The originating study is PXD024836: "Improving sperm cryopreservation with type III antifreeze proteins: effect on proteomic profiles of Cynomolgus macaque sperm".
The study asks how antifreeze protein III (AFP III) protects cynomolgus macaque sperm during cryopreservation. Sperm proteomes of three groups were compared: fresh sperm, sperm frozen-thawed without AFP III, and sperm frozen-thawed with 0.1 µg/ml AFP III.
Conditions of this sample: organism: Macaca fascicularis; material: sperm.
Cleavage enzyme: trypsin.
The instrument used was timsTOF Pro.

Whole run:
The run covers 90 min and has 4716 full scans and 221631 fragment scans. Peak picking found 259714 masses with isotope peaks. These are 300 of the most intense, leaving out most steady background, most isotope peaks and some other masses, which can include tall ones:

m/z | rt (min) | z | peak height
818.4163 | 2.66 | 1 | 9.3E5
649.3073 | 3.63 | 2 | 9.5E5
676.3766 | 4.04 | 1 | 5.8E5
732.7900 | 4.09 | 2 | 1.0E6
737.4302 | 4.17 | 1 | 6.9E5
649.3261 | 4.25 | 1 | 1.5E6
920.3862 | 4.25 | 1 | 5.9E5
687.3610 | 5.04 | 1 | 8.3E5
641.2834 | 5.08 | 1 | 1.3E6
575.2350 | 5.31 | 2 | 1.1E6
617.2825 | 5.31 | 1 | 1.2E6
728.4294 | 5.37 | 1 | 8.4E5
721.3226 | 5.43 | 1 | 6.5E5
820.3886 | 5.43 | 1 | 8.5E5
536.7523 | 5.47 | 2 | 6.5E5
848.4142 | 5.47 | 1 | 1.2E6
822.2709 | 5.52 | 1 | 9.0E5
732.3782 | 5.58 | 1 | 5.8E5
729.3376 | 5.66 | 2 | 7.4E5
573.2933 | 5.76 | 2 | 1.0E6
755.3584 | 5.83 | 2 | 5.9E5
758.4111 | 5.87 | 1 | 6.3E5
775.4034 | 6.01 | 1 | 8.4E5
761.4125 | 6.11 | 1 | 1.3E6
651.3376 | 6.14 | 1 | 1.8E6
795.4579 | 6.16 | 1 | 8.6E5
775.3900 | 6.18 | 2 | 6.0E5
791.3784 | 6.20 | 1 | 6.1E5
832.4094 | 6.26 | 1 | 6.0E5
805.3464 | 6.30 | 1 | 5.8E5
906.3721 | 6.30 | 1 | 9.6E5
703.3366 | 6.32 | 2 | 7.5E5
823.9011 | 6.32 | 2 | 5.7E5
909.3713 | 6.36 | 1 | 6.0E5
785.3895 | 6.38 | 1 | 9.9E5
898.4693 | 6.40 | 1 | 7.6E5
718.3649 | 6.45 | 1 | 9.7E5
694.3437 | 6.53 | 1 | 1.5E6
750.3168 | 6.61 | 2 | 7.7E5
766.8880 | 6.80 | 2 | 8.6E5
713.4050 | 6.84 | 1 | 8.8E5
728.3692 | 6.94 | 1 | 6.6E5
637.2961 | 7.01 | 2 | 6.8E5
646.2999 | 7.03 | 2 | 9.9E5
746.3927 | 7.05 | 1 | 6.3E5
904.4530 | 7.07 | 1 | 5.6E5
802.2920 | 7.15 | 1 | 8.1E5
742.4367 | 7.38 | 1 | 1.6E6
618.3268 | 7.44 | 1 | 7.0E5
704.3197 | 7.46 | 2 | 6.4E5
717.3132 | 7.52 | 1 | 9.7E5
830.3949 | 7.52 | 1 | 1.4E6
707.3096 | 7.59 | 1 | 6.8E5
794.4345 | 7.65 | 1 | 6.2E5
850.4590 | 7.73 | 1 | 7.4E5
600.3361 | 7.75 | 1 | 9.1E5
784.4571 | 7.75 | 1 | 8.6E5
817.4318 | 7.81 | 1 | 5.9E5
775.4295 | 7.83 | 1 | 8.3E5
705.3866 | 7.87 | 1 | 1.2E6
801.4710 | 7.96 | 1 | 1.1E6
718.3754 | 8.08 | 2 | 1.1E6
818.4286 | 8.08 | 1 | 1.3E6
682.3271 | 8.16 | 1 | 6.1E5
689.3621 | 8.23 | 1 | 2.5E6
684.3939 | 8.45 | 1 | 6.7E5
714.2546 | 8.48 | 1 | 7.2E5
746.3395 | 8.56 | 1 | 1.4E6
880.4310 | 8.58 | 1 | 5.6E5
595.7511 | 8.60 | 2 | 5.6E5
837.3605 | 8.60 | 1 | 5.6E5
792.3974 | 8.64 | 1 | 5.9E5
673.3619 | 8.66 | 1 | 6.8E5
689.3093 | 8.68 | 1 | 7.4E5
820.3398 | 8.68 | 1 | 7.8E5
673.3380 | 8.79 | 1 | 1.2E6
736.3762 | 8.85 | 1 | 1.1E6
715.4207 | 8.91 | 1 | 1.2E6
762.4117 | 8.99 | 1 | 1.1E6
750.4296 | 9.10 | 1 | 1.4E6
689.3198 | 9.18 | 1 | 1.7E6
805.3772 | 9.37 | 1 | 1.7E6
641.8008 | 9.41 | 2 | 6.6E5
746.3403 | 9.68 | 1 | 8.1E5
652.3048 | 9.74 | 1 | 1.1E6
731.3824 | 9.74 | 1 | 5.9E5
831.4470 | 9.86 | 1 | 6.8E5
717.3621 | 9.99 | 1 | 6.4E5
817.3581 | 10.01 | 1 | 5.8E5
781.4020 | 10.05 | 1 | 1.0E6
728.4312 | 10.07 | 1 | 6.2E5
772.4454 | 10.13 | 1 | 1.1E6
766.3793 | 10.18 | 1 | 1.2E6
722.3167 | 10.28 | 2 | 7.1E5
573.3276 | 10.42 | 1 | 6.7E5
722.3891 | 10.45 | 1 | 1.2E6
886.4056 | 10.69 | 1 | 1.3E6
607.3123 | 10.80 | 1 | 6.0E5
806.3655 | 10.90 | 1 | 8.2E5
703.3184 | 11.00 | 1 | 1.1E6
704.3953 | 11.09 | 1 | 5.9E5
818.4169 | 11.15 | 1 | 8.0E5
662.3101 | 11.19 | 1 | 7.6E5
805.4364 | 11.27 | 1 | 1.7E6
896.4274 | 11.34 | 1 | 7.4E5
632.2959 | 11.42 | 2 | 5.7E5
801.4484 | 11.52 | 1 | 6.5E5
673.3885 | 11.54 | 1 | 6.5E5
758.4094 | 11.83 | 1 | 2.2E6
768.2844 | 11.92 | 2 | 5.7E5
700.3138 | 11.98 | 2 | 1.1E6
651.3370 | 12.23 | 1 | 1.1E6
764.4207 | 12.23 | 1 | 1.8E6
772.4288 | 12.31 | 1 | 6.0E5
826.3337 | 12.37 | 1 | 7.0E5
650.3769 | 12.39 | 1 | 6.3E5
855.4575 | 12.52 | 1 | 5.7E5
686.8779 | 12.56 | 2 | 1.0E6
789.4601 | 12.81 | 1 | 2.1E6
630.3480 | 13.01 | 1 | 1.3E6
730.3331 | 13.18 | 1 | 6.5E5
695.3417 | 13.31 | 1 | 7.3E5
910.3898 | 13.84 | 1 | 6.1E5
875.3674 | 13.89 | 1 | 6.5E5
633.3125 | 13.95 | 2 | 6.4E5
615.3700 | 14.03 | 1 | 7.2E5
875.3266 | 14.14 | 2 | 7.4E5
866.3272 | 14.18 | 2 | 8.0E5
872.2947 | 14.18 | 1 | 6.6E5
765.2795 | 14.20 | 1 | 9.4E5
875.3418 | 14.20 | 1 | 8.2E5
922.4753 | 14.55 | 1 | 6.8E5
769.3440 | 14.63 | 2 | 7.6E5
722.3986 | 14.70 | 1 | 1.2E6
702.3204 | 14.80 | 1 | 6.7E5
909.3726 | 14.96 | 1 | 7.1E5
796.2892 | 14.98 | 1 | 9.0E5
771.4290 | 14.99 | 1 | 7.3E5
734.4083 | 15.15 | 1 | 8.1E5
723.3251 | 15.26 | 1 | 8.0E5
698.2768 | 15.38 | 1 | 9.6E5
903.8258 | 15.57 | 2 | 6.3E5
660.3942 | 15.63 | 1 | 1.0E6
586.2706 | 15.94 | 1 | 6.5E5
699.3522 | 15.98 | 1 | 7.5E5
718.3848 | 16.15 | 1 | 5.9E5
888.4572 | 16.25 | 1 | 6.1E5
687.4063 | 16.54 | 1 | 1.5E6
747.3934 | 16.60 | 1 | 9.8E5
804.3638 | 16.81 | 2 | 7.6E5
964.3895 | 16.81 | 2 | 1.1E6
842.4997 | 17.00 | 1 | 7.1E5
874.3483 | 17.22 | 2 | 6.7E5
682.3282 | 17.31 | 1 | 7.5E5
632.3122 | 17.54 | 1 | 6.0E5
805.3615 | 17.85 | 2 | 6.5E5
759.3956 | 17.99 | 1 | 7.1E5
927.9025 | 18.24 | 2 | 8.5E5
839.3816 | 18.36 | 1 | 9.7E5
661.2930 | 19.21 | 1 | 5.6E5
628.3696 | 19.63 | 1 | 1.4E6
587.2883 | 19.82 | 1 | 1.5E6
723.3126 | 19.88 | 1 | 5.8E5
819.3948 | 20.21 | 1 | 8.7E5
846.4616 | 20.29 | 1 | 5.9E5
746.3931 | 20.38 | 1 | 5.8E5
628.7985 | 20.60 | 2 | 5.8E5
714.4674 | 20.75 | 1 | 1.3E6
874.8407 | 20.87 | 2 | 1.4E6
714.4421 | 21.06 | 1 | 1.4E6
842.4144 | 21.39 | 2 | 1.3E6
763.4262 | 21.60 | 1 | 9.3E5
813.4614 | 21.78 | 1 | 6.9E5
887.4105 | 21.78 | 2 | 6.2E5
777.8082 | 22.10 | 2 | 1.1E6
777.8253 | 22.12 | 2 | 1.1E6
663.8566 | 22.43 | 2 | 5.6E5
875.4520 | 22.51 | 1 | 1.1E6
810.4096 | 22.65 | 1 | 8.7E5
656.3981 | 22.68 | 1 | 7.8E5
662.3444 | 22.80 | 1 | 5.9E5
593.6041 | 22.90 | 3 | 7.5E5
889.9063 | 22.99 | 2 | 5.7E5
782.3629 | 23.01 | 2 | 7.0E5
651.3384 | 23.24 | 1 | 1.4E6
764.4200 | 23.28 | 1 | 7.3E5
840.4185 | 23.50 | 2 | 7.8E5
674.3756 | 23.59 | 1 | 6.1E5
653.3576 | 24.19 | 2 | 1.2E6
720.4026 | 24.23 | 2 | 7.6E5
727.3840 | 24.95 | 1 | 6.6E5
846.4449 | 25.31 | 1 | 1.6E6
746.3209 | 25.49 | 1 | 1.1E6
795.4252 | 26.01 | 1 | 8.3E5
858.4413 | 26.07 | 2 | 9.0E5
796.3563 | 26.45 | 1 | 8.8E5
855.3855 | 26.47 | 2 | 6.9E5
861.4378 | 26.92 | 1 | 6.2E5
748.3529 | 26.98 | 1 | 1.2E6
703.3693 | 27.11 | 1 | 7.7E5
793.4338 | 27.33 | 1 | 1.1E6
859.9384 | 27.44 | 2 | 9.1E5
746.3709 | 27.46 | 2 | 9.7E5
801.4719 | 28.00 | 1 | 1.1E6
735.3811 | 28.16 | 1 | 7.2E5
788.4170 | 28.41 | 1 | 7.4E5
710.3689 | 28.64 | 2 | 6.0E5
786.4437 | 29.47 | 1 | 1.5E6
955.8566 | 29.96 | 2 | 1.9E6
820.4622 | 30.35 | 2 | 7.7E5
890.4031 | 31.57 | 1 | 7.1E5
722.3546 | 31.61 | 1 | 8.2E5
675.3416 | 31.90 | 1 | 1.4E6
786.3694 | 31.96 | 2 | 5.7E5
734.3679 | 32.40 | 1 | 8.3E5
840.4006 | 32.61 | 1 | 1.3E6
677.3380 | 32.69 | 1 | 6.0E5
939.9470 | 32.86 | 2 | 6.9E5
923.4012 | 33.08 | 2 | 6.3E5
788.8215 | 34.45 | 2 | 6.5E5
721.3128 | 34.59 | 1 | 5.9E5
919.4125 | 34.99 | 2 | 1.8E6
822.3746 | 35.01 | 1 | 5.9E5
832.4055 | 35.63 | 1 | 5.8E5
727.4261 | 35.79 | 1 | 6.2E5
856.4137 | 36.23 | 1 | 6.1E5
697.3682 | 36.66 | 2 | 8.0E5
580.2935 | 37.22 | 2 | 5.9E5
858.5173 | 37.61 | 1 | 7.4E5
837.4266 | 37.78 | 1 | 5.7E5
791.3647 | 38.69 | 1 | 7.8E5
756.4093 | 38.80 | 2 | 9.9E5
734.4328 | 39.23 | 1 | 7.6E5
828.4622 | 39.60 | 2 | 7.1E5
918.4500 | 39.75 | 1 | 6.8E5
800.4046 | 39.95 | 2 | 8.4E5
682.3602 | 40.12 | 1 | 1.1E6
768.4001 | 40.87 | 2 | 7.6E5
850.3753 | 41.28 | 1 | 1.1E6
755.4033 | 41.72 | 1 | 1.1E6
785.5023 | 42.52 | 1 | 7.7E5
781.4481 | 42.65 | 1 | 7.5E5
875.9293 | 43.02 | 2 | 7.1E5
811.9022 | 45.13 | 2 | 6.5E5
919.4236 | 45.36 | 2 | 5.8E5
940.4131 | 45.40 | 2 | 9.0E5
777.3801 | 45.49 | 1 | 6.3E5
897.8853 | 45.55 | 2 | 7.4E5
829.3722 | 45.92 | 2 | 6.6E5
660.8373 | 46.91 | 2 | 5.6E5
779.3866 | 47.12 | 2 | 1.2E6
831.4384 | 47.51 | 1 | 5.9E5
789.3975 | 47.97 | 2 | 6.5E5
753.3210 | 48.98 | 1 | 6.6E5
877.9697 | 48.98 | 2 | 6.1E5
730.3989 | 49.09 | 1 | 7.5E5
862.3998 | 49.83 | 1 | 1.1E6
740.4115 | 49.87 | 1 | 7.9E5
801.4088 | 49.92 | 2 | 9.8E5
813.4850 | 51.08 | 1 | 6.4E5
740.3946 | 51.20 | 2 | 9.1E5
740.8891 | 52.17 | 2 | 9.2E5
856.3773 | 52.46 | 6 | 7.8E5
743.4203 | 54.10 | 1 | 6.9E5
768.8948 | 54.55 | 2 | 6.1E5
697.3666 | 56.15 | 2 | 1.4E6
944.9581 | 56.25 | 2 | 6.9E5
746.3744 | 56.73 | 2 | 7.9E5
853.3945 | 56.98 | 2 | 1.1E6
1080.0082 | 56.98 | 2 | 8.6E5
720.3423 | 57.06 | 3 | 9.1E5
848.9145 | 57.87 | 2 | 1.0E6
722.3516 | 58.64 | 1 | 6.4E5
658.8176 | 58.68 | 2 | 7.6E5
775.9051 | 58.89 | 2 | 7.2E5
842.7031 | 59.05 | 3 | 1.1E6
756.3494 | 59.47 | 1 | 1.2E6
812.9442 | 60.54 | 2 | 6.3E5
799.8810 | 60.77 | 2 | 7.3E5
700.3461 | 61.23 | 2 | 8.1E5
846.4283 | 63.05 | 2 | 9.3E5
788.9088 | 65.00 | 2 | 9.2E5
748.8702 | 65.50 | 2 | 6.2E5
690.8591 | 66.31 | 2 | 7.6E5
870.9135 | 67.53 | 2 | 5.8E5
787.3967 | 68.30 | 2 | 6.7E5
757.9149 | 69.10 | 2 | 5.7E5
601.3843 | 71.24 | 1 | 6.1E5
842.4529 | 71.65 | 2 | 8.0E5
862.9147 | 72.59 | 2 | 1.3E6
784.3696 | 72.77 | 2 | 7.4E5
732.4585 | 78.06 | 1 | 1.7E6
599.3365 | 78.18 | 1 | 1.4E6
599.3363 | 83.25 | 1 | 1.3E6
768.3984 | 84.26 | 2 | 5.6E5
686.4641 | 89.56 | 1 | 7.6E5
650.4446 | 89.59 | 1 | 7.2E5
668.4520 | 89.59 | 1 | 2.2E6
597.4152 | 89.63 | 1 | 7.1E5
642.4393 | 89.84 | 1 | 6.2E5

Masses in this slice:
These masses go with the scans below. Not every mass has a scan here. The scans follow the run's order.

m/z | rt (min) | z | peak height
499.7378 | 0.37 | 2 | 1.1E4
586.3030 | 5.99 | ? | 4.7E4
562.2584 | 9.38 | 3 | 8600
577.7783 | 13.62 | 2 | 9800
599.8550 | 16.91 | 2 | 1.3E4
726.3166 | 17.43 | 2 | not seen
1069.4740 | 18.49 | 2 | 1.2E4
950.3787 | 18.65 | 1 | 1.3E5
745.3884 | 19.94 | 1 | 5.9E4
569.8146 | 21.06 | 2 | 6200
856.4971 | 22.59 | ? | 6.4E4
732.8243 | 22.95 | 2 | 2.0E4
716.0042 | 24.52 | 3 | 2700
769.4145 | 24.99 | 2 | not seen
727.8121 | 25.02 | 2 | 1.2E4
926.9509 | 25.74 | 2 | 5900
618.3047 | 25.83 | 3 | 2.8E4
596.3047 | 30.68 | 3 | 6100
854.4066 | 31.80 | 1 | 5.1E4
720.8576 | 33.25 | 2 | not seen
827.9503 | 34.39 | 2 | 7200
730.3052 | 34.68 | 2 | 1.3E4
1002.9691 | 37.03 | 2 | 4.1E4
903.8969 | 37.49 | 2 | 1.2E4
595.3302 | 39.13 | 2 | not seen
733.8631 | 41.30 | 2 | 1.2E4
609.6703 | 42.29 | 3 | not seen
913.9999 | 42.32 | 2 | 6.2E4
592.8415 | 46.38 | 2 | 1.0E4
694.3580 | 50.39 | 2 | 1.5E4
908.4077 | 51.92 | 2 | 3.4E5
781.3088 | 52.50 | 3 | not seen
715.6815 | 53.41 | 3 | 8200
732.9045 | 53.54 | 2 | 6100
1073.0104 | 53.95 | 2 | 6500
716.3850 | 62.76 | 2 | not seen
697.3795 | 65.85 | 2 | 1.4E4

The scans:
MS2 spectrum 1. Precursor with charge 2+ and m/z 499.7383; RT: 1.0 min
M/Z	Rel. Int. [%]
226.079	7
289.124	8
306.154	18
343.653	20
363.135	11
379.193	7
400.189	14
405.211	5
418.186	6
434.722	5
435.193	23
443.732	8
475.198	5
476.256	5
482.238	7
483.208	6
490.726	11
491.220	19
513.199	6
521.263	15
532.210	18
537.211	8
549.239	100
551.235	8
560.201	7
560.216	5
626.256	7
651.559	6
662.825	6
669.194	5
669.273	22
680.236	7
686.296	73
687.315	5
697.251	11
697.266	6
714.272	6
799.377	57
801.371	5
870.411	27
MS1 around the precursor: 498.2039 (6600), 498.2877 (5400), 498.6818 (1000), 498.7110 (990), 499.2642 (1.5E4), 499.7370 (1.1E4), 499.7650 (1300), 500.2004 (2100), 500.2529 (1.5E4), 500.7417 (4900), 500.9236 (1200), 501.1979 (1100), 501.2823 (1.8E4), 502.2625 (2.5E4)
Peak annotations: 289.124 is y2-NH3, 306.154 is y2, 343.653 is y5++, 400.189 is y6++, 435.193 is y3, 490.726 is precursor-H2O++, 491.220 is precursor-NH3++, 532.210 is y4-NH3, 549.239 is y4, 669.273 is y5-NH3, 686.296 is y5, 799.377 is y6, 870.411 is y7
ID: QAIHNEMR [almost certain, 99%]

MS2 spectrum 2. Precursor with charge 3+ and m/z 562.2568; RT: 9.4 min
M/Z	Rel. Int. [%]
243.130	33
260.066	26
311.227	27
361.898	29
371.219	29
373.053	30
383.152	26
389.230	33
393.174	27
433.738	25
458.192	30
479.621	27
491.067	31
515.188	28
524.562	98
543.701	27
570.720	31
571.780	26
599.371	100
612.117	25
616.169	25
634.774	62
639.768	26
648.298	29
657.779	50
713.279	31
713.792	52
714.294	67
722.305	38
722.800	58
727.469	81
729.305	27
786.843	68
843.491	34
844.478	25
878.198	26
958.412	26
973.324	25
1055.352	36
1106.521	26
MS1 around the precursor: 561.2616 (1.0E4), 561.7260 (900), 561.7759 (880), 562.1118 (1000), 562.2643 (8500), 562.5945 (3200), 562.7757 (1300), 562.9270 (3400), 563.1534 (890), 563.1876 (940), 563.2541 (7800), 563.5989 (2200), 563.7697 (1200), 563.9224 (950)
Peak annotations: no assignments
ID: unknown

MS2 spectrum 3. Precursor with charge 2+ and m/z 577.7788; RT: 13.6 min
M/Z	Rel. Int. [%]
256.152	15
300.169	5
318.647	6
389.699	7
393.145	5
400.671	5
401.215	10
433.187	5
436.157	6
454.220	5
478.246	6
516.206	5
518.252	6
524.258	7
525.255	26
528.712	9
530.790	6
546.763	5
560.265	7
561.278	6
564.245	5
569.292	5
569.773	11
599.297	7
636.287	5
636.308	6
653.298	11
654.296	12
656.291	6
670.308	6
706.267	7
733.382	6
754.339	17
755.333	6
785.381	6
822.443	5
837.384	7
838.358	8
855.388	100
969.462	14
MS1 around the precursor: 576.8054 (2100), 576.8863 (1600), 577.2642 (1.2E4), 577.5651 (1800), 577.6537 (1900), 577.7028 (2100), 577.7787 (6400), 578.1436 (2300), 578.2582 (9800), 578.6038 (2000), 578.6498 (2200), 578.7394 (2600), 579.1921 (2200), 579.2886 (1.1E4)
Peak annotations: 300.169 is b2, 401.215 is b3, 524.258 is y4, 653.298 is y5, 754.339 is y6, 837.384 is y7-H2O, 838.358 is y7-NH3, 855.388 is y7
ID: WITTEPHDR [almost certain, 98%]

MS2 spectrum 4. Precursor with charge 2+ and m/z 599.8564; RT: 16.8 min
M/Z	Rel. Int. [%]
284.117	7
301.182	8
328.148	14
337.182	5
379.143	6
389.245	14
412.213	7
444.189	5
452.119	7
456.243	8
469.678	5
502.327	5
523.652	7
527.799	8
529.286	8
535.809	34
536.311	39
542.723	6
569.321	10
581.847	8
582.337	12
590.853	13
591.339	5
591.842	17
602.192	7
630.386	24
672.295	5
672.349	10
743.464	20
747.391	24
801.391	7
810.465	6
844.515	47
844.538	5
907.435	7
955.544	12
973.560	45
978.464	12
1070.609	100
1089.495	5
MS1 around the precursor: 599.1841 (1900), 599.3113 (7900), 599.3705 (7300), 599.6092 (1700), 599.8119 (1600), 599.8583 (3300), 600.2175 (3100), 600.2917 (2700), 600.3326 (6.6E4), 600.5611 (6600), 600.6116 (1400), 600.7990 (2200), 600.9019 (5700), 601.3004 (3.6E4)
Peak annotations: 328.148 is internal-PET, 337.182 is b3-H2O, 389.245 is y3, 456.243 is b4, 502.327 is y4, 535.809 is y9++, 536.311 is y9++ iso1, 569.321 is b5, 590.853 is precursor-H2O++, 591.339 is precursor-NH3++, 630.386 is y5, 743.464 is y6, 810.465 is b7, 844.515 is y7, 955.544 is y8-H2O, 973.560 is y8, 1070.609 is y9
ID: KPETIQLITR [almost certain, 99%]

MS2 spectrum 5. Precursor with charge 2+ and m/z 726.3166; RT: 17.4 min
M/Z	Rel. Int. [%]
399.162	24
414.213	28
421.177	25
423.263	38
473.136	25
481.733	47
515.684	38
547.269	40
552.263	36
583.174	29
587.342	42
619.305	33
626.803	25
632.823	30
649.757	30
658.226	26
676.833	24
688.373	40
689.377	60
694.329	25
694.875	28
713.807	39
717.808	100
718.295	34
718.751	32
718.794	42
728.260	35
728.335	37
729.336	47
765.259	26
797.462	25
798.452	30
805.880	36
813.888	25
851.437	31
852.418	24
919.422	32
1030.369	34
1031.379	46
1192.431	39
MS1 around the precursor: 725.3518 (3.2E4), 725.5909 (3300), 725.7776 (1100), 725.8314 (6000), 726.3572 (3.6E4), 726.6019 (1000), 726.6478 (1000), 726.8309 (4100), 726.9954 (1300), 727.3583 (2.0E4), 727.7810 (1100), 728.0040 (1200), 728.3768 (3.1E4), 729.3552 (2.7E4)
Peak annotations: 423.263 is y3, 473.136 is b4, 481.733 is y7-NH3++, 547.269 is y8++, 688.373 is y5, 717.808 is precursor-NH3++, 851.437 is y6, 1192.431 is b9
ID: C(+39.99)SQNQYHQYLK [more likely than not, 70%]

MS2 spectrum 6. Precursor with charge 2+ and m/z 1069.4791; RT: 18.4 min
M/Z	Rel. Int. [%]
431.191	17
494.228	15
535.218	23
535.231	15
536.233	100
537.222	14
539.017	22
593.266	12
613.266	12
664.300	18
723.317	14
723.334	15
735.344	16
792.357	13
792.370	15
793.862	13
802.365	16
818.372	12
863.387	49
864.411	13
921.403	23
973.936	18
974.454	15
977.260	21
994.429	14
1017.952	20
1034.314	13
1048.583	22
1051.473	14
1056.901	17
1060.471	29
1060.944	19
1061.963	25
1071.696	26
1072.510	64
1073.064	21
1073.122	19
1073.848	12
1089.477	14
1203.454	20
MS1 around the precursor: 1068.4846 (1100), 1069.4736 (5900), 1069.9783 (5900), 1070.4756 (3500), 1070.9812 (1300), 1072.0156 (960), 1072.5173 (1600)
Peak annotations: 535.231 is y6, 536.233 is b11-H2O++, 593.266 is b6, 664.300 is b7, 735.344 is y8, 792.370 is b8, 793.862 is b16-NH3++, 802.365 is b16++, 863.387 is b9, 921.403 is b19-NH3++, 1060.471 is precursor-H2O++, 1060.944 is precursor-NH3++, 1089.477 is b11
ID: PHESAAAQAPENEASLPSASSS [highly likely, 90%]

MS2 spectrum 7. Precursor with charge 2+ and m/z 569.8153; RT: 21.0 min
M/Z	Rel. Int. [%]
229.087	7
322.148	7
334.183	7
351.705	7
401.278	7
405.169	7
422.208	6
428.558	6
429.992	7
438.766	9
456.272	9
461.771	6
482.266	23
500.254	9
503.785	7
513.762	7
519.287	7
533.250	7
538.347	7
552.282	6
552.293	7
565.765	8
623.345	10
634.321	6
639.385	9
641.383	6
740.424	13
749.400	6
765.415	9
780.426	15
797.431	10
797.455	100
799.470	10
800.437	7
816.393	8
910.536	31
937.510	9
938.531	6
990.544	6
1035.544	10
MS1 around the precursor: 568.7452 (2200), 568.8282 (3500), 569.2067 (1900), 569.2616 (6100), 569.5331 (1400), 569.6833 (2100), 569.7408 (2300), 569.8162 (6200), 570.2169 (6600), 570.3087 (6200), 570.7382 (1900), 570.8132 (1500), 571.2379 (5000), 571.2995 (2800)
Peak annotations: 229.087 is b2, 401.278 is y3, 503.785 is y9-H2O++, 538.347 is y4, 639.385 is y5, 740.424 is y6, 780.426 is y7-NH3, 797.455 is y7, 910.536 is y8
ID: NNLGTTHLLR [highly likely, 90%]

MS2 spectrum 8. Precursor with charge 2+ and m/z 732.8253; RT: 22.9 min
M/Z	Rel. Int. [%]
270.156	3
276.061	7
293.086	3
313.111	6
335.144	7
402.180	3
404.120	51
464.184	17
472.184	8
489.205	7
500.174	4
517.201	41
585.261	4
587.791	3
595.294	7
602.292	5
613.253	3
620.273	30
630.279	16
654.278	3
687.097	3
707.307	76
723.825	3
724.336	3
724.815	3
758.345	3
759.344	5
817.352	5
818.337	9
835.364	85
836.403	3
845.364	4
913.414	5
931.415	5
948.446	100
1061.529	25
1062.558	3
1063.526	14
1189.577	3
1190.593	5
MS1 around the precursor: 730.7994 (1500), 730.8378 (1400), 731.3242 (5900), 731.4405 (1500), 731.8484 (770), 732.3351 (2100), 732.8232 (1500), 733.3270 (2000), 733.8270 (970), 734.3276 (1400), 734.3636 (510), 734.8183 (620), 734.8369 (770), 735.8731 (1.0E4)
Peak annotations: 276.061 is b2, 335.144 is y2, 404.120 is b3, 464.184 is y3, 489.205 is a4, 500.174 is b4-NH3, 517.201 is b4, 595.294 is y10++, 602.292 is a5, 613.253 is b5-NH3, 620.273 is y5, 630.279 is b5, 707.307 is y6, 723.825 is precursor-H2O++, 758.345 is b6, 817.352 is y7-H2O, 818.337 is y7-NH3, 835.364 is y7, 845.364 is b7, 931.415 is y8-NH3, 948.446 is y8, 1061.529 is y9, 1189.577 is y10
ID: DC(+57.02)QILQSGVEC(+57.02)R [almost certain, 99%]

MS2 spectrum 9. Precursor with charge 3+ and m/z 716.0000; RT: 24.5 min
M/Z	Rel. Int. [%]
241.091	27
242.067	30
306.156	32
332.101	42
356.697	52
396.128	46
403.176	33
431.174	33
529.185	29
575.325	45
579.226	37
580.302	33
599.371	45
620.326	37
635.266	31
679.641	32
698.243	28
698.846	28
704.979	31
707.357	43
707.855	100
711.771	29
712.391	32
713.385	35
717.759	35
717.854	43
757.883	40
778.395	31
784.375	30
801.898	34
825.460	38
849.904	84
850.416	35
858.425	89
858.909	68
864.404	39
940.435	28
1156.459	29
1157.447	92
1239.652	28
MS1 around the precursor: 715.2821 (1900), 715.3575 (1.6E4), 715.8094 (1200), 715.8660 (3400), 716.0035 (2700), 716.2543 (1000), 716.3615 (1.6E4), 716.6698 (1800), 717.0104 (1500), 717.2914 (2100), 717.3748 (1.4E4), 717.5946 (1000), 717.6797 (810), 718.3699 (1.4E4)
Peak annotations: 306.156 is y2, 332.101 is b3, 356.697 is y6++, 431.174 is b4, 575.325 is y5, 620.326 is y12++, 698.846 is y14-NH3++, 707.357 is y14++, 712.391 is y6, 757.883 is y15++, 825.460 is y7, 849.904 is y17-NH3++, 858.425 is y17++, 1239.652 is y12
ID: GC(+57.02)NVNSTSSAGNTALHVAVMR [highly likely, 90%]

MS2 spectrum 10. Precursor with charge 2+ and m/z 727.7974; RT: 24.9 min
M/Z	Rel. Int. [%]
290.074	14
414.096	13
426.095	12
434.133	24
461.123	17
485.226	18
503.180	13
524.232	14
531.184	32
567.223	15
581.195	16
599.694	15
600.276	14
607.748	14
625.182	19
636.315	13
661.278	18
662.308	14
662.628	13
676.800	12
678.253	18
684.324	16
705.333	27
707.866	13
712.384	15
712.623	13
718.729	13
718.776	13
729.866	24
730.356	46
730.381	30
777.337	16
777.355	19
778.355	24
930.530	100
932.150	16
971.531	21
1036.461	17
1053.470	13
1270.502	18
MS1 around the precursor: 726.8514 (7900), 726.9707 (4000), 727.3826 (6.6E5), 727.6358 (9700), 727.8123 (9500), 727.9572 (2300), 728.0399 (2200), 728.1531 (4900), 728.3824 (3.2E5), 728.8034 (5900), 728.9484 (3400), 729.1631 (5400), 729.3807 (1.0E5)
Peak annotations: 531.184 is b5, 678.253 is b6, 777.355 is y7, 1053.470 is y9, 1270.502 is y11
ID: PSGC(+57.02)EFGQADMQK [more likely than not, 75%]

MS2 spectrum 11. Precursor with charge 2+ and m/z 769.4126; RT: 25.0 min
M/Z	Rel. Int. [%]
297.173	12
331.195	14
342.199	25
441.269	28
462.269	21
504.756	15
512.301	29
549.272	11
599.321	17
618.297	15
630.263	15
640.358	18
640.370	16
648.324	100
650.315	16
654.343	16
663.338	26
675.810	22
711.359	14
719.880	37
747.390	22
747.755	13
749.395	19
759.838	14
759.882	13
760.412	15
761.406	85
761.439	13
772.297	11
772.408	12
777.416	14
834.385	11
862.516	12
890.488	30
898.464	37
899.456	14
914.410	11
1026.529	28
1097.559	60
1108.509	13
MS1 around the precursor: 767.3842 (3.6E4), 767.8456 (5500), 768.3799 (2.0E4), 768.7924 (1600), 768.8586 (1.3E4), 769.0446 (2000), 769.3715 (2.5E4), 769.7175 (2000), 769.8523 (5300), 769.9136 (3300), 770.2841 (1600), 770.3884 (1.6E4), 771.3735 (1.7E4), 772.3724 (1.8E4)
Peak annotations: 342.199 is b3, 441.269 is b4, 504.756 is y9-H2O++, 512.301 is b5, 640.358 is b6, 648.324 is y6, 663.338 is y12++, 711.359 is y13-NH3++, 719.880 is y13++, 760.412 is precursor-H2O++, 761.406 is y7, 777.416 is b7, 898.464 is y8, 1026.529 is y9, 1097.559 is y10
ID: VLEVAQHLGESTVR [almost certain, 99%]

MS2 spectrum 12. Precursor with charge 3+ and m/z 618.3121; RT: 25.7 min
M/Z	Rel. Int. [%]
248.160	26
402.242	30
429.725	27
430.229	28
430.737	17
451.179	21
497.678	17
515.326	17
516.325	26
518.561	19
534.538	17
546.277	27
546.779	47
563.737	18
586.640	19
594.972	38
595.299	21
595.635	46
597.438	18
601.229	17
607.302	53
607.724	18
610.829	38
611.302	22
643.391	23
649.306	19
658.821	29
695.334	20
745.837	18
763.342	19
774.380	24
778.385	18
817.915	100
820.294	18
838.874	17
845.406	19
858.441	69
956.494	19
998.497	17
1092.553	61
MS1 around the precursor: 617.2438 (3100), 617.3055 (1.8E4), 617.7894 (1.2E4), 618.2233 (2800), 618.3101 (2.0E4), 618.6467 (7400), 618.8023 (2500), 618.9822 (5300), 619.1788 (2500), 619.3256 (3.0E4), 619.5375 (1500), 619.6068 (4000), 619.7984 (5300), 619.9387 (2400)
Peak annotations: 248.160 is y2, 429.725 is b8++, 430.229 is b8++ iso1, 546.779 is b10++, 610.829 is y11++, 611.302 is b11++, 817.915 is y15++, 845.406 is b16-NH3++, 858.441 is b8, 1092.553 is b10
ID: AFGDELKPHPELEAATK [highly likely, 90%]

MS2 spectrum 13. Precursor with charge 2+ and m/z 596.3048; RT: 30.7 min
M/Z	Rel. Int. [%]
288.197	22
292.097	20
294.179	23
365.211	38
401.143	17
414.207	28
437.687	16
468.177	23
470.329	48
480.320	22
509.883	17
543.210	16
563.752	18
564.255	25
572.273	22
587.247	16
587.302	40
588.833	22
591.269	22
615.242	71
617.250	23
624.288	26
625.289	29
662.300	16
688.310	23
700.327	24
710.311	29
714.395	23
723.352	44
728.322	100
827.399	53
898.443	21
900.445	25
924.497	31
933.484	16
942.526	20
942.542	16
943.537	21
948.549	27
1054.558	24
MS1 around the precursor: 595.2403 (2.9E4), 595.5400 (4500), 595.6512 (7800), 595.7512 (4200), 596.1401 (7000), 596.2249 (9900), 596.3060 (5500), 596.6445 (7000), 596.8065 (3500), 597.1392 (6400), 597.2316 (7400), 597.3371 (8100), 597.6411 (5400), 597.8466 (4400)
Peak annotations: no assignments
ID: unknown

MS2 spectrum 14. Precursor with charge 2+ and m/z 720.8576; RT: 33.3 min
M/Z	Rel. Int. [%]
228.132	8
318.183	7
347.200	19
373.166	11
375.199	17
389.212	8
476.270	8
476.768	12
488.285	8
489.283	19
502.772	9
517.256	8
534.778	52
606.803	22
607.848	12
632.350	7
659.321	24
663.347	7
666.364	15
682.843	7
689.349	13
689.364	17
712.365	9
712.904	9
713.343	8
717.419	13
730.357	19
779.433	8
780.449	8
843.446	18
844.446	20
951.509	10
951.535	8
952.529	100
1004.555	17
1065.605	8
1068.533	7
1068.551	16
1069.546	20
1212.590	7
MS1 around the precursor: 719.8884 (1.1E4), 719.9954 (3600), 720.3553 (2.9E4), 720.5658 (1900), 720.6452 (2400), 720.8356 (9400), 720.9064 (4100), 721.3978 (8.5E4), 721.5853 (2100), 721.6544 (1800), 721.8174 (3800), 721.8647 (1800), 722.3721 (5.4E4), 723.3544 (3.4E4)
Peak annotations: no assignments
ID: not identified

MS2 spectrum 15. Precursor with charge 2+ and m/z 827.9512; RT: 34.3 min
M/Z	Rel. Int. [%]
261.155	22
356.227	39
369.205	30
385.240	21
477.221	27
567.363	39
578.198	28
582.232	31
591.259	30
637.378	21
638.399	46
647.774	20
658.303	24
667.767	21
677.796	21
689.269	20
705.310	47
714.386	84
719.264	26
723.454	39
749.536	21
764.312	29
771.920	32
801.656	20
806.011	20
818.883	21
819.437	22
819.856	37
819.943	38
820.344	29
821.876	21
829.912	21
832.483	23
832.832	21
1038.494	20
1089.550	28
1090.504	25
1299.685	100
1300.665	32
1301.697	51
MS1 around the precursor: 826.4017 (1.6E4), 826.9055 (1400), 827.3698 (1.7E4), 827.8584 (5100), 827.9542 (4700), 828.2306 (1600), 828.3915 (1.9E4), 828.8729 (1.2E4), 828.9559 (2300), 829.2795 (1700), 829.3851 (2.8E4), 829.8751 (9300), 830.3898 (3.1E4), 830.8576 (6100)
Peak annotations: 261.155 is y2, 356.227 is b4, 385.240 is internal-LASL, 477.221 is y4, 705.310 is y6, 714.386 is y13++, 819.437 is precursor-NH3++, 819.943 is precursor-NH3++ iso1, 1089.550 is y10, 1299.685 is y12
ID: GGLKPLASLLNNTDNK [more likely than not, 80%]

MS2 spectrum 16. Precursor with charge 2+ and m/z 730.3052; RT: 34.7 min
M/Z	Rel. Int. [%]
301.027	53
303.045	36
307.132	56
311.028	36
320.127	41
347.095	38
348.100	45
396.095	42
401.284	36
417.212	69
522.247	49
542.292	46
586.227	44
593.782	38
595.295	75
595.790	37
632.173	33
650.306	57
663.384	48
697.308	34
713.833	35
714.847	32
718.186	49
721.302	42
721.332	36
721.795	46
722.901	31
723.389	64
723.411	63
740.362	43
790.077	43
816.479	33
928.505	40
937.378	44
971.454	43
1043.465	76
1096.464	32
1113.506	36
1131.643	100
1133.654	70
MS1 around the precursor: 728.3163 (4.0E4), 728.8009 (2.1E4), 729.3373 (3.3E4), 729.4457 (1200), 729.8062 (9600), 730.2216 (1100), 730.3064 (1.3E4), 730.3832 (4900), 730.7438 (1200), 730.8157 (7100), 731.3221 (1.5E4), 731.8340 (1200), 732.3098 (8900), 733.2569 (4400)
Peak annotations: 586.227 is b12++, 650.306 is y13++, 721.302 is precursor-H2O++, 721.795 is precursor-NH3++, 971.454 is y9, 1113.506 is y11
ID: C(+57.02)GEAAC(+57.02)ASVHGANR [about even, 50%]

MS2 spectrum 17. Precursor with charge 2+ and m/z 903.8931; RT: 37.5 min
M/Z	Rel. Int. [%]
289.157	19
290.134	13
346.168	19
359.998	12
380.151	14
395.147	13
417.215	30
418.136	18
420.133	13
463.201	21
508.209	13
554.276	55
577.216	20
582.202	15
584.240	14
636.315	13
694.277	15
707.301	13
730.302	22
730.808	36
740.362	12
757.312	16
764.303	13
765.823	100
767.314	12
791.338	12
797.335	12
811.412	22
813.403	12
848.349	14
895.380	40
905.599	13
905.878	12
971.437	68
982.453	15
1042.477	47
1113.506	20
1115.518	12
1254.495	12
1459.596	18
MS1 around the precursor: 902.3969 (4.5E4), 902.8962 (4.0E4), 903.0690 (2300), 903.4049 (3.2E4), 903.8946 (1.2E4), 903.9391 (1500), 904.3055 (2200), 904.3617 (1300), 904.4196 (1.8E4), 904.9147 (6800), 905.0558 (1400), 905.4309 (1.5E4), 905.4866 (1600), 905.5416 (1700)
Peak annotations: 289.157 is y2, 417.215 is y4, 418.136 is internal-AC(+57.02)GE, 508.209 is b4, 554.276 is y5, 636.315 is y6-NH3, 694.277 is b6, 730.302 is y14++, 730.808 is y14++ iso1, 740.362 is y7, 757.312 is y15-NH3++, 765.823 is y15++, 811.412 is y8, 895.380 is precursor-NH3++, 971.437 is y9, 1042.477 is y10, 1113.506 is y11, 1459.596 is y14
ID: LYAC(+57.02)GEAAC(+57.02)ASVHGANR [almost certain, 99%]

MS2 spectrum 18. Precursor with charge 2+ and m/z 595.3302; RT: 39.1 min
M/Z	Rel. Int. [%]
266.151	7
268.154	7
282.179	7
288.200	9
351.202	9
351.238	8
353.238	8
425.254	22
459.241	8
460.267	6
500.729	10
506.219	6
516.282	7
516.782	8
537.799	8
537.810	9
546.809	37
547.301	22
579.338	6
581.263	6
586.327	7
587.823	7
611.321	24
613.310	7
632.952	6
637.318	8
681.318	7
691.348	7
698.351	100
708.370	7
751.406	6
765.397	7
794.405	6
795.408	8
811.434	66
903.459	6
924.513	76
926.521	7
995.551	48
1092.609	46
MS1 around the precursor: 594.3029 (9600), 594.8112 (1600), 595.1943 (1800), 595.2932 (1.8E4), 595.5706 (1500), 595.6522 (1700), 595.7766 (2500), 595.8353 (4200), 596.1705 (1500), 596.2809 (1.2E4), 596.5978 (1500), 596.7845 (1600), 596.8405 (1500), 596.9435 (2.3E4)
Peak annotations: 266.151 is b3, 282.179 is internal-PAL, 288.200 is y2, 425.254 is y3, 537.810 is y10-H2O++, 546.809 is y10++, 579.338 is b6, 586.327 is precursor-H2O++, 611.321 is y5, 681.318 is y6-NH3, 698.351 is y6, 765.397 is b8, 794.405 is y7-NH3, 811.434 is y7, 924.513 is y8, 995.551 is y9, 1092.609 is y10
ID: PPALISGEHLR [almost certain, 99%]

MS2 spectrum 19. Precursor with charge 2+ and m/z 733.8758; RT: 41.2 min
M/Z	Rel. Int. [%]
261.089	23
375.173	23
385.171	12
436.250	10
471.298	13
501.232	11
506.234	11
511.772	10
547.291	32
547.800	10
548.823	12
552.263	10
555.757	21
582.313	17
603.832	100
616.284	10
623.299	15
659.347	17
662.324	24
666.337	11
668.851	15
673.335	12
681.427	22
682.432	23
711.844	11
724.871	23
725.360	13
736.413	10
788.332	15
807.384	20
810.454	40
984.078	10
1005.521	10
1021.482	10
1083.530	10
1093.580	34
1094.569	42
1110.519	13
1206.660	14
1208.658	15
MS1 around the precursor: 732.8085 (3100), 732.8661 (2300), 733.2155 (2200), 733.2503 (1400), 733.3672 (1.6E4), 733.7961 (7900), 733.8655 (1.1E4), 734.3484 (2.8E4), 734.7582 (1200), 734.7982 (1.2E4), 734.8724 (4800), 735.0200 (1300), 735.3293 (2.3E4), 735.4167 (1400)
Peak annotations: 261.089 is b2, 471.298 is y4, 511.772 is y9++, 547.291 is y10++, 603.832 is y11++, 659.347 is y12-H2O++, 681.427 is y6, 724.871 is precursor-H2O++, 725.360 is precursor-NH3++, 810.454 is y7, 1005.521 is y9-NH3, 1093.580 is y10, 1110.519 is b10, 1206.660 is y11
ID: MEIAT(-18.01)EEPLNPIK [about even, 55%]; alternatively MEIATE(-18.01)EPLNPIK [less likely, 30%]

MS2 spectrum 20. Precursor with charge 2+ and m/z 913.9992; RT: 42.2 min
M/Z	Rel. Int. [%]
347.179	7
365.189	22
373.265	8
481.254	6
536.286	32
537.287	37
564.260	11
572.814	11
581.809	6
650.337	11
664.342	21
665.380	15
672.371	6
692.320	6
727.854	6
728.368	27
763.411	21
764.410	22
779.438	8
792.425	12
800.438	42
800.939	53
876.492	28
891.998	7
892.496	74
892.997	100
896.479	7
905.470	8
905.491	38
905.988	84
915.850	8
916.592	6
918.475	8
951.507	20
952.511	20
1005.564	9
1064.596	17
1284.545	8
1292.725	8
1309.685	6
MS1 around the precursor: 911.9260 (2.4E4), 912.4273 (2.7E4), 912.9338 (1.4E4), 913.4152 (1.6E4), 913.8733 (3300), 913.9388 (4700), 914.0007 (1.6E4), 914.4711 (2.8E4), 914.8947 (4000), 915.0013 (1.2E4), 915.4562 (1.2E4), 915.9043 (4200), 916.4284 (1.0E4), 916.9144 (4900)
Peak annotations: 347.179 is b3-H2O, 365.189 is b3, 536.286 is b4, 537.287 is b9-H2O++, 572.814 is b10-H2O++, 581.809 is b10++, 664.342 is b5, 665.380 is y5, 727.854 is b12++, 763.411 is b6, 800.438 is y13++, 800.939 is y13++ iso1, 876.492 is b7, 905.491 is precursor-NH3++, 951.507 is y8, 952.511 is y8 iso1, 1064.596 is y9
ID: NIHK(+43.01)QVIQSAYEIIK [highly likely, 90%]

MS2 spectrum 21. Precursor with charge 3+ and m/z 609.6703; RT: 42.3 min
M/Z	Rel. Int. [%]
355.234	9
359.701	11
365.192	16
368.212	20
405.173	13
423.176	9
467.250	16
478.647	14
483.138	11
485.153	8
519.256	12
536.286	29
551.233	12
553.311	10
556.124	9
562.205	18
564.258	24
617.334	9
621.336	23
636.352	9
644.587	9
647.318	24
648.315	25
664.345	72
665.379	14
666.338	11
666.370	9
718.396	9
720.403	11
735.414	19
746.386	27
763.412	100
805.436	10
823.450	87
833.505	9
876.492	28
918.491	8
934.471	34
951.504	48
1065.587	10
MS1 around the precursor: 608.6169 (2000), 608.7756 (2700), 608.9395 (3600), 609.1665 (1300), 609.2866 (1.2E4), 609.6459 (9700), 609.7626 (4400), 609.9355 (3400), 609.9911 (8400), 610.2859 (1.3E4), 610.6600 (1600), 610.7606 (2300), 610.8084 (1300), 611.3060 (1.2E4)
The same neutral mass as scan 20, in a different charge state and at about the same time. Shared peaks include scan 20's b3, b4, b5, b6, b7, y5 and y8.
Peak annotations: 365.192 is b3, 467.250 is y8-H2O++, 519.256 is b4-NH3, 536.286 is b4, 636.352 is a5, 647.318 is b5-NH3, 664.345 is b5, 665.379 is y5, 735.414 is a6, 746.386 is b6-NH3, 763.412 is b6, 805.436 is y7-H2O, 823.450 is y7, 876.492 is b7, 934.471 is y8-NH3, 951.504 is y8
ID: NIHK(+43.01)QVIQSAYEIIK [highly likely, 90%]

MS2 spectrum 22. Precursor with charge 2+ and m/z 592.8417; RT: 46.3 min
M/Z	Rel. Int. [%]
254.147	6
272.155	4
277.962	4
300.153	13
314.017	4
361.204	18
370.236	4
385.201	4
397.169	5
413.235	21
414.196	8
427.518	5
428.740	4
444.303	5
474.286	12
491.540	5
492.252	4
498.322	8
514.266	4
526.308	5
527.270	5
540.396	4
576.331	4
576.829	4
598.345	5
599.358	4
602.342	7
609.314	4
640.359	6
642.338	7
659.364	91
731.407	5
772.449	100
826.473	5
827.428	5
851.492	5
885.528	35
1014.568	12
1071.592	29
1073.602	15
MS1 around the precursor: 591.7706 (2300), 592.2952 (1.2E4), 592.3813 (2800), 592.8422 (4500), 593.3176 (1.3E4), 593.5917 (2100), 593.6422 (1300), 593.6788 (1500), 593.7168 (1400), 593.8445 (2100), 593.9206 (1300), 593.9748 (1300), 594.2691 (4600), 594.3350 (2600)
Peak annotations: 272.155 is a3, 300.153 is b3, 361.204 is y3, 413.235 is b4, 414.196 is internal-GQLD, 474.286 is y4, 602.342 is y5, 642.338 is y6-NH3, 659.364 is y6, 772.449 is y7, 885.528 is y8, 1014.568 is y9, 1071.592 is y10
ID: IGEILGQLDVK [almost certain, 99%]

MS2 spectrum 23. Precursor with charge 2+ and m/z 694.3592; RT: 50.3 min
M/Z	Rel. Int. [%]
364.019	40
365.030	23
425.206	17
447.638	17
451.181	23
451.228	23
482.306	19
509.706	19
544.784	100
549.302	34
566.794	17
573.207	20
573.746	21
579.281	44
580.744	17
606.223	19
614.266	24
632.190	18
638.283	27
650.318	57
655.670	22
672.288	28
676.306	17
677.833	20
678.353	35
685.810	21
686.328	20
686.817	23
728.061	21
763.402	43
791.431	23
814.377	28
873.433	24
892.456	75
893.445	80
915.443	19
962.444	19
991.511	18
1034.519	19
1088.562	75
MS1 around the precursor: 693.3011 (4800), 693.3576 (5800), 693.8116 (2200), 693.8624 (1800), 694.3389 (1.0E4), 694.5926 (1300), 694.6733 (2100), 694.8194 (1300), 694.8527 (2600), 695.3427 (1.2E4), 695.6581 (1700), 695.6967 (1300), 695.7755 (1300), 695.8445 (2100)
Peak annotations: 451.228 is y3, 544.784 is y9++, 579.281 is y4, 650.318 is y5, 763.402 is y6, 991.511 is y8, 1088.562 is y9
ID: VAEPVELAQEFR [almost certain, 99%]

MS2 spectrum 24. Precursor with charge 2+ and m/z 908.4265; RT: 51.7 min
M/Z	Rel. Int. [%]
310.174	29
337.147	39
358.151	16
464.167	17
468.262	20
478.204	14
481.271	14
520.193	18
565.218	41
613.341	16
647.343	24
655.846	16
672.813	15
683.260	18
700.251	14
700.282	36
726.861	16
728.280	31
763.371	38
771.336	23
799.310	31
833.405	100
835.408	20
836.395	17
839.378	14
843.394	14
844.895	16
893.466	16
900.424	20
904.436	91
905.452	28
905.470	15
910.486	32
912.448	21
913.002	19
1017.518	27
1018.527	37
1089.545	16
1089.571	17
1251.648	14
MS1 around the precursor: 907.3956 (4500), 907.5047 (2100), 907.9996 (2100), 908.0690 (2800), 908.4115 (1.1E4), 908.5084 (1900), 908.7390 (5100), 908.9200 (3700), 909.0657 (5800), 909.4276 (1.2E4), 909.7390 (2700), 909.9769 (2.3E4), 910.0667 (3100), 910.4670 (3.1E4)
Peak annotations: 310.174 is y2, 565.218 is b6, 647.343 is y5, 700.282 is a7, 728.280 is b7, 799.310 is b8, 833.405 is y7, 836.395 is y15++, 904.436 is y8, 1017.518 is y9
ID: SGGYAEYALAADHTVYK [almost certain, 99%]

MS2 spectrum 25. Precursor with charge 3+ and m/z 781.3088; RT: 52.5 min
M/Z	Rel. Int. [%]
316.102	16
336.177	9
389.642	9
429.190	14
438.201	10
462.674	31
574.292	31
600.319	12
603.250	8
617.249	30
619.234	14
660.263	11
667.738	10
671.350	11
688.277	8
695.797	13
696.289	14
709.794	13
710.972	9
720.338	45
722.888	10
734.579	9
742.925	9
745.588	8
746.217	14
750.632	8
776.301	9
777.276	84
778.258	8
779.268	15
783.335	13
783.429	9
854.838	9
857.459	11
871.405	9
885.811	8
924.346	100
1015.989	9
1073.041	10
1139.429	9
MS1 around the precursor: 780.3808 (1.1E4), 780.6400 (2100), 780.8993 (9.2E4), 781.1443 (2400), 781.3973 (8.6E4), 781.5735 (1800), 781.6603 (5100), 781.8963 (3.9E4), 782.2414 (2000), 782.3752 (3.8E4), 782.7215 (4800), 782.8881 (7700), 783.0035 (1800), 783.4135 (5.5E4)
Peak annotations: 316.102 is y2, 336.177 is b7++, 429.190 is y3, 462.674 is y7++, 574.292 is b6, 617.249 is y5, 660.263 is b12++, 671.350 is b7, 709.794 is b13++, 777.276 is y6, 783.335 is b14++, 854.838 is b15-NH3++, 924.346 is y7
ID: GGSKPFPC(+57.02)EEDDVFC(+57.02)GMLHC(+57.02) [highly likely, 90%]

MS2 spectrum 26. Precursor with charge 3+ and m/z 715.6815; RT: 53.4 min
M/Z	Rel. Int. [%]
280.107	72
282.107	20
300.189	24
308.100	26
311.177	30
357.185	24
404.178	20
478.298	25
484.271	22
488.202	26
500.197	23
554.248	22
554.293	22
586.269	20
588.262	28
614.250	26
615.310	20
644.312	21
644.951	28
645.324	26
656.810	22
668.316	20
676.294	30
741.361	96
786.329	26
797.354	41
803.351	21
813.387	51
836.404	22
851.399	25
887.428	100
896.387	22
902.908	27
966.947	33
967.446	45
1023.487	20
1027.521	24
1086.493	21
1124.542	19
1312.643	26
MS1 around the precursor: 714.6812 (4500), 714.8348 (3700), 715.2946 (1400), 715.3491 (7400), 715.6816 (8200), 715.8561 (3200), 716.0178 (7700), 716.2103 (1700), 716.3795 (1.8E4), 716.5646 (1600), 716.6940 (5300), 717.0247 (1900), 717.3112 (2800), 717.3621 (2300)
Peak annotations: 656.810 is y11++, 668.316 is y5, 797.354 is y6, 813.387 is y14++, 966.947 is y16++, 967.446 is y16++ iso1, 1023.487 is y17++, 1124.542 is y9, 1312.643 is y11
ID: VIC(+57.02)FVDVSTLN(+0.98)VEDKDYK [more likely than not, 75%]

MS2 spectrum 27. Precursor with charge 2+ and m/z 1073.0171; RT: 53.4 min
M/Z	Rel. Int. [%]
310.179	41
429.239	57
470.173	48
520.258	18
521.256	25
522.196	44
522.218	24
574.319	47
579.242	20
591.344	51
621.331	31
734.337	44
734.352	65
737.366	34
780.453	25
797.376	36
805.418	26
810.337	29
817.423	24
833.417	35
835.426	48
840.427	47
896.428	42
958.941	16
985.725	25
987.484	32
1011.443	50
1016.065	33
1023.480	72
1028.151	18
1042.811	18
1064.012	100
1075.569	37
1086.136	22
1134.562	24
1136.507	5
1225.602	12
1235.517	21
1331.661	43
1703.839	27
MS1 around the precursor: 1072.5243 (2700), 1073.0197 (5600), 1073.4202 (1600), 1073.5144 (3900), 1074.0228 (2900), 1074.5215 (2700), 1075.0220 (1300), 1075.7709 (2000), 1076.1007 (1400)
Peak annotations: 310.179 is y2, 520.258 is b4, 522.218 is internal-DKDY, 734.352 is b6, 797.376 is y6, 833.417 is b7, 896.428 is y7, 1011.443 is y8, 1023.480 is y17++, 1064.012 is precursor-H2O++, 1225.602 is y10, 1331.661 is b12-NH3, 1703.839 is b15-NH3
ID: VIC(+57.02)FVDVSTLN(+0.98)VEDKDYK [almost certain, 99%]

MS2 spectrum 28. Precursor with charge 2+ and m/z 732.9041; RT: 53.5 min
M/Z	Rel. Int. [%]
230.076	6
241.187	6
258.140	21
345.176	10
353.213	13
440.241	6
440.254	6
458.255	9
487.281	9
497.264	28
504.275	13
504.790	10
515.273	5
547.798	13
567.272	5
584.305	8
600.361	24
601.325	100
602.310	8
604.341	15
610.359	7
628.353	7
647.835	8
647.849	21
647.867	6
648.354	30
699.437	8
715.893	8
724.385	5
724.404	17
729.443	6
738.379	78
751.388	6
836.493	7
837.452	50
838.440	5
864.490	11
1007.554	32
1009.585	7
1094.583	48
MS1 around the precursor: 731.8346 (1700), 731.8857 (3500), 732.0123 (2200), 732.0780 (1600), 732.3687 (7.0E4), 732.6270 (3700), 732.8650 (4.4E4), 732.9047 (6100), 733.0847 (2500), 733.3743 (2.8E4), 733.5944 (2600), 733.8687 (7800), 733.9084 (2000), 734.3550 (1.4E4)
Peak annotations: 258.140 is b3, 345.176 is internal-SLSG, 353.213 is b4-H2O, 440.254 is b5-H2O, 458.255 is b5, 487.281 is a6, 497.264 is b6-H2O, 504.275 is y4, 515.273 is b6, 547.798 is y10++, 584.305 is y5-NH3, 601.325 is y5, 604.341 is y11++, 610.359 is b7-H2O, 628.353 is b7, 647.867 is y12++, 724.404 is precursor-NH3++, 738.379 is y6, 836.493 is a9, 837.452 is y7, 864.490 is b9, 1007.554 is y9, 1094.583 is y10
ID: GLSLSGIVHPELSR [about even, 50%]; alternatively GLSLSGLVHPELSR [about even, 50%]

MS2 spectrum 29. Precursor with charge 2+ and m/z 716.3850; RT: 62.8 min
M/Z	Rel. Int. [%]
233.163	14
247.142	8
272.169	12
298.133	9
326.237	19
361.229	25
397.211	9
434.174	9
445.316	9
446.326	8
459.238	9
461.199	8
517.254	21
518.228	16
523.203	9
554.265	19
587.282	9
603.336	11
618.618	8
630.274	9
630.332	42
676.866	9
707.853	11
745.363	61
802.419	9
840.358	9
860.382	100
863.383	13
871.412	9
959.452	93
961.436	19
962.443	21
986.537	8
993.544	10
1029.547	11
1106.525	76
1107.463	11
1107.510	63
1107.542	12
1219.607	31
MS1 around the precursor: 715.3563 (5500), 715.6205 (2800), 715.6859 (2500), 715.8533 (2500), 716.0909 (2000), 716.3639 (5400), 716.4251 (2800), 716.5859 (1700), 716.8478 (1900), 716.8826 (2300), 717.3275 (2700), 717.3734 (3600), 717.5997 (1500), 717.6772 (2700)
Peak annotations: 247.142 is internal-FV, 272.169 is y2, 326.237 is b3, 517.254 is y4, 630.332 is y5, 707.853 is precursor-NH3++, 745.363 is y6, 802.419 is b7, 860.382 is y7, 959.452 is y8, 1029.547 is b9, 1106.525 is y9, 1219.607 is y10
ID: IVIFVDDLNMPR [highly likely, 90%]

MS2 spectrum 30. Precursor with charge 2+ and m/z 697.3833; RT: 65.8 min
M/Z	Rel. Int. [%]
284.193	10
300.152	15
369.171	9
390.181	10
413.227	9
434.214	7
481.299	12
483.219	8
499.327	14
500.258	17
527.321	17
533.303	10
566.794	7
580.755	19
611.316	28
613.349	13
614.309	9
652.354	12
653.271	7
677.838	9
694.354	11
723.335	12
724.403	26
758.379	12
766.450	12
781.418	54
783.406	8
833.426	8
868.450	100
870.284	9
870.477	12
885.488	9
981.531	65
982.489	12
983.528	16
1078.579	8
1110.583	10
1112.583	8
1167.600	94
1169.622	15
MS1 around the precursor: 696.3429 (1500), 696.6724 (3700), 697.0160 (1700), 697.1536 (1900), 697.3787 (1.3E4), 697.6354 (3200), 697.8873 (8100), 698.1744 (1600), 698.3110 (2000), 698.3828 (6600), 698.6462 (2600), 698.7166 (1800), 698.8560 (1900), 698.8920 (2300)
Peak annotations: 284.193 is b3, 300.152 is internal-LGE, 611.316 is y5, 613.349 is b6, 652.354 is b7-H2O, 724.403 is y6, 781.418 is y7, 868.450 is y8, 981.531 is y9, 1110.583 is y10, 1167.600 is y11
ID: LLGELSGLYMGLK [almost certain, 99%]

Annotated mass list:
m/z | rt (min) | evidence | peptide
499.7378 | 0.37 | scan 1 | QAIHNEMR
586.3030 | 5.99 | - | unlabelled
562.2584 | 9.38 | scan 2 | unlabelled
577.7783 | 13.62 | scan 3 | WITTEPHDR
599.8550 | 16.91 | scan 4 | KPETIQLITR
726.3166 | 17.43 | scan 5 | C(+39.99)SQNQYHQYLK (uncertain)
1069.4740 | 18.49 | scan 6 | PHESAAAQAPENEASLPSASSS
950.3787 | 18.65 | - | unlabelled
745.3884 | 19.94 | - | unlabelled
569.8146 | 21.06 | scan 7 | NNLGTTHLLR
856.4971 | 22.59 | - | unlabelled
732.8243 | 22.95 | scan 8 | DC(+57.02)QILQSGVEC(+57.02)R
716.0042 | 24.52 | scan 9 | GC(+57.02)NVNSTSSAGNTALHVAVMR
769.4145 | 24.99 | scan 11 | VLEVAQHLGESTVR
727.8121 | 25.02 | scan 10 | PSGC(+57.02)EFGQADMQK (uncertain)
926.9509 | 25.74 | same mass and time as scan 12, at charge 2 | AFGDELKPHPELEAATK
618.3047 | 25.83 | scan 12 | AFGDELKPHPELEAATK
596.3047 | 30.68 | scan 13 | unlabelled
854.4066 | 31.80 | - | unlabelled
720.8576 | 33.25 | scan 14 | unlabelled
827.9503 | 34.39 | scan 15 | GGLKPLASLLNNTDNK (uncertain)
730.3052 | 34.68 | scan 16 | C(+57.02)GEAAC(+57.02)ASVHGANR (uncertain)
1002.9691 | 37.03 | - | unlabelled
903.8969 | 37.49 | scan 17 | LYAC(+57.02)GEAAC(+57.02)ASVHGANR
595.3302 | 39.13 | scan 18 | PPALISGEHLR
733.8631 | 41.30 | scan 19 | MEIAT(-18.01)EEPLNPIK (site uncertain)
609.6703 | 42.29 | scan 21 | NIHK(+43.01)QVIQSAYEIIK
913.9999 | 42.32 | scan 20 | NIHK(+43.01)QVIQSAYEIIK
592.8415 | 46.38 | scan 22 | IGEILGQLDVK
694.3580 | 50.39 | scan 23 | VAEPVELAQEFR
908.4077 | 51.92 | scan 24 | SGGYAEYALAADHTVYK
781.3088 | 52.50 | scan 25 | GGSKPFPC(+57.02)EEDDVFC(+57.02)GMLHC(+57.02)
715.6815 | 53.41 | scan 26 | VIC(+57.02)FVDVSTLN(+0.98)VEDKDYK (uncertain)
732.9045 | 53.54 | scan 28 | GLSLSGIVHPELSR (I or L uncertain)
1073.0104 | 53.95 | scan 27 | VIC(+57.02)FVDVSTLN(+0.98)VEDKDYK
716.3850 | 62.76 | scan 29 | IVIFVDDLNMPR
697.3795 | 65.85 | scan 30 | LLGELSGLYMGLK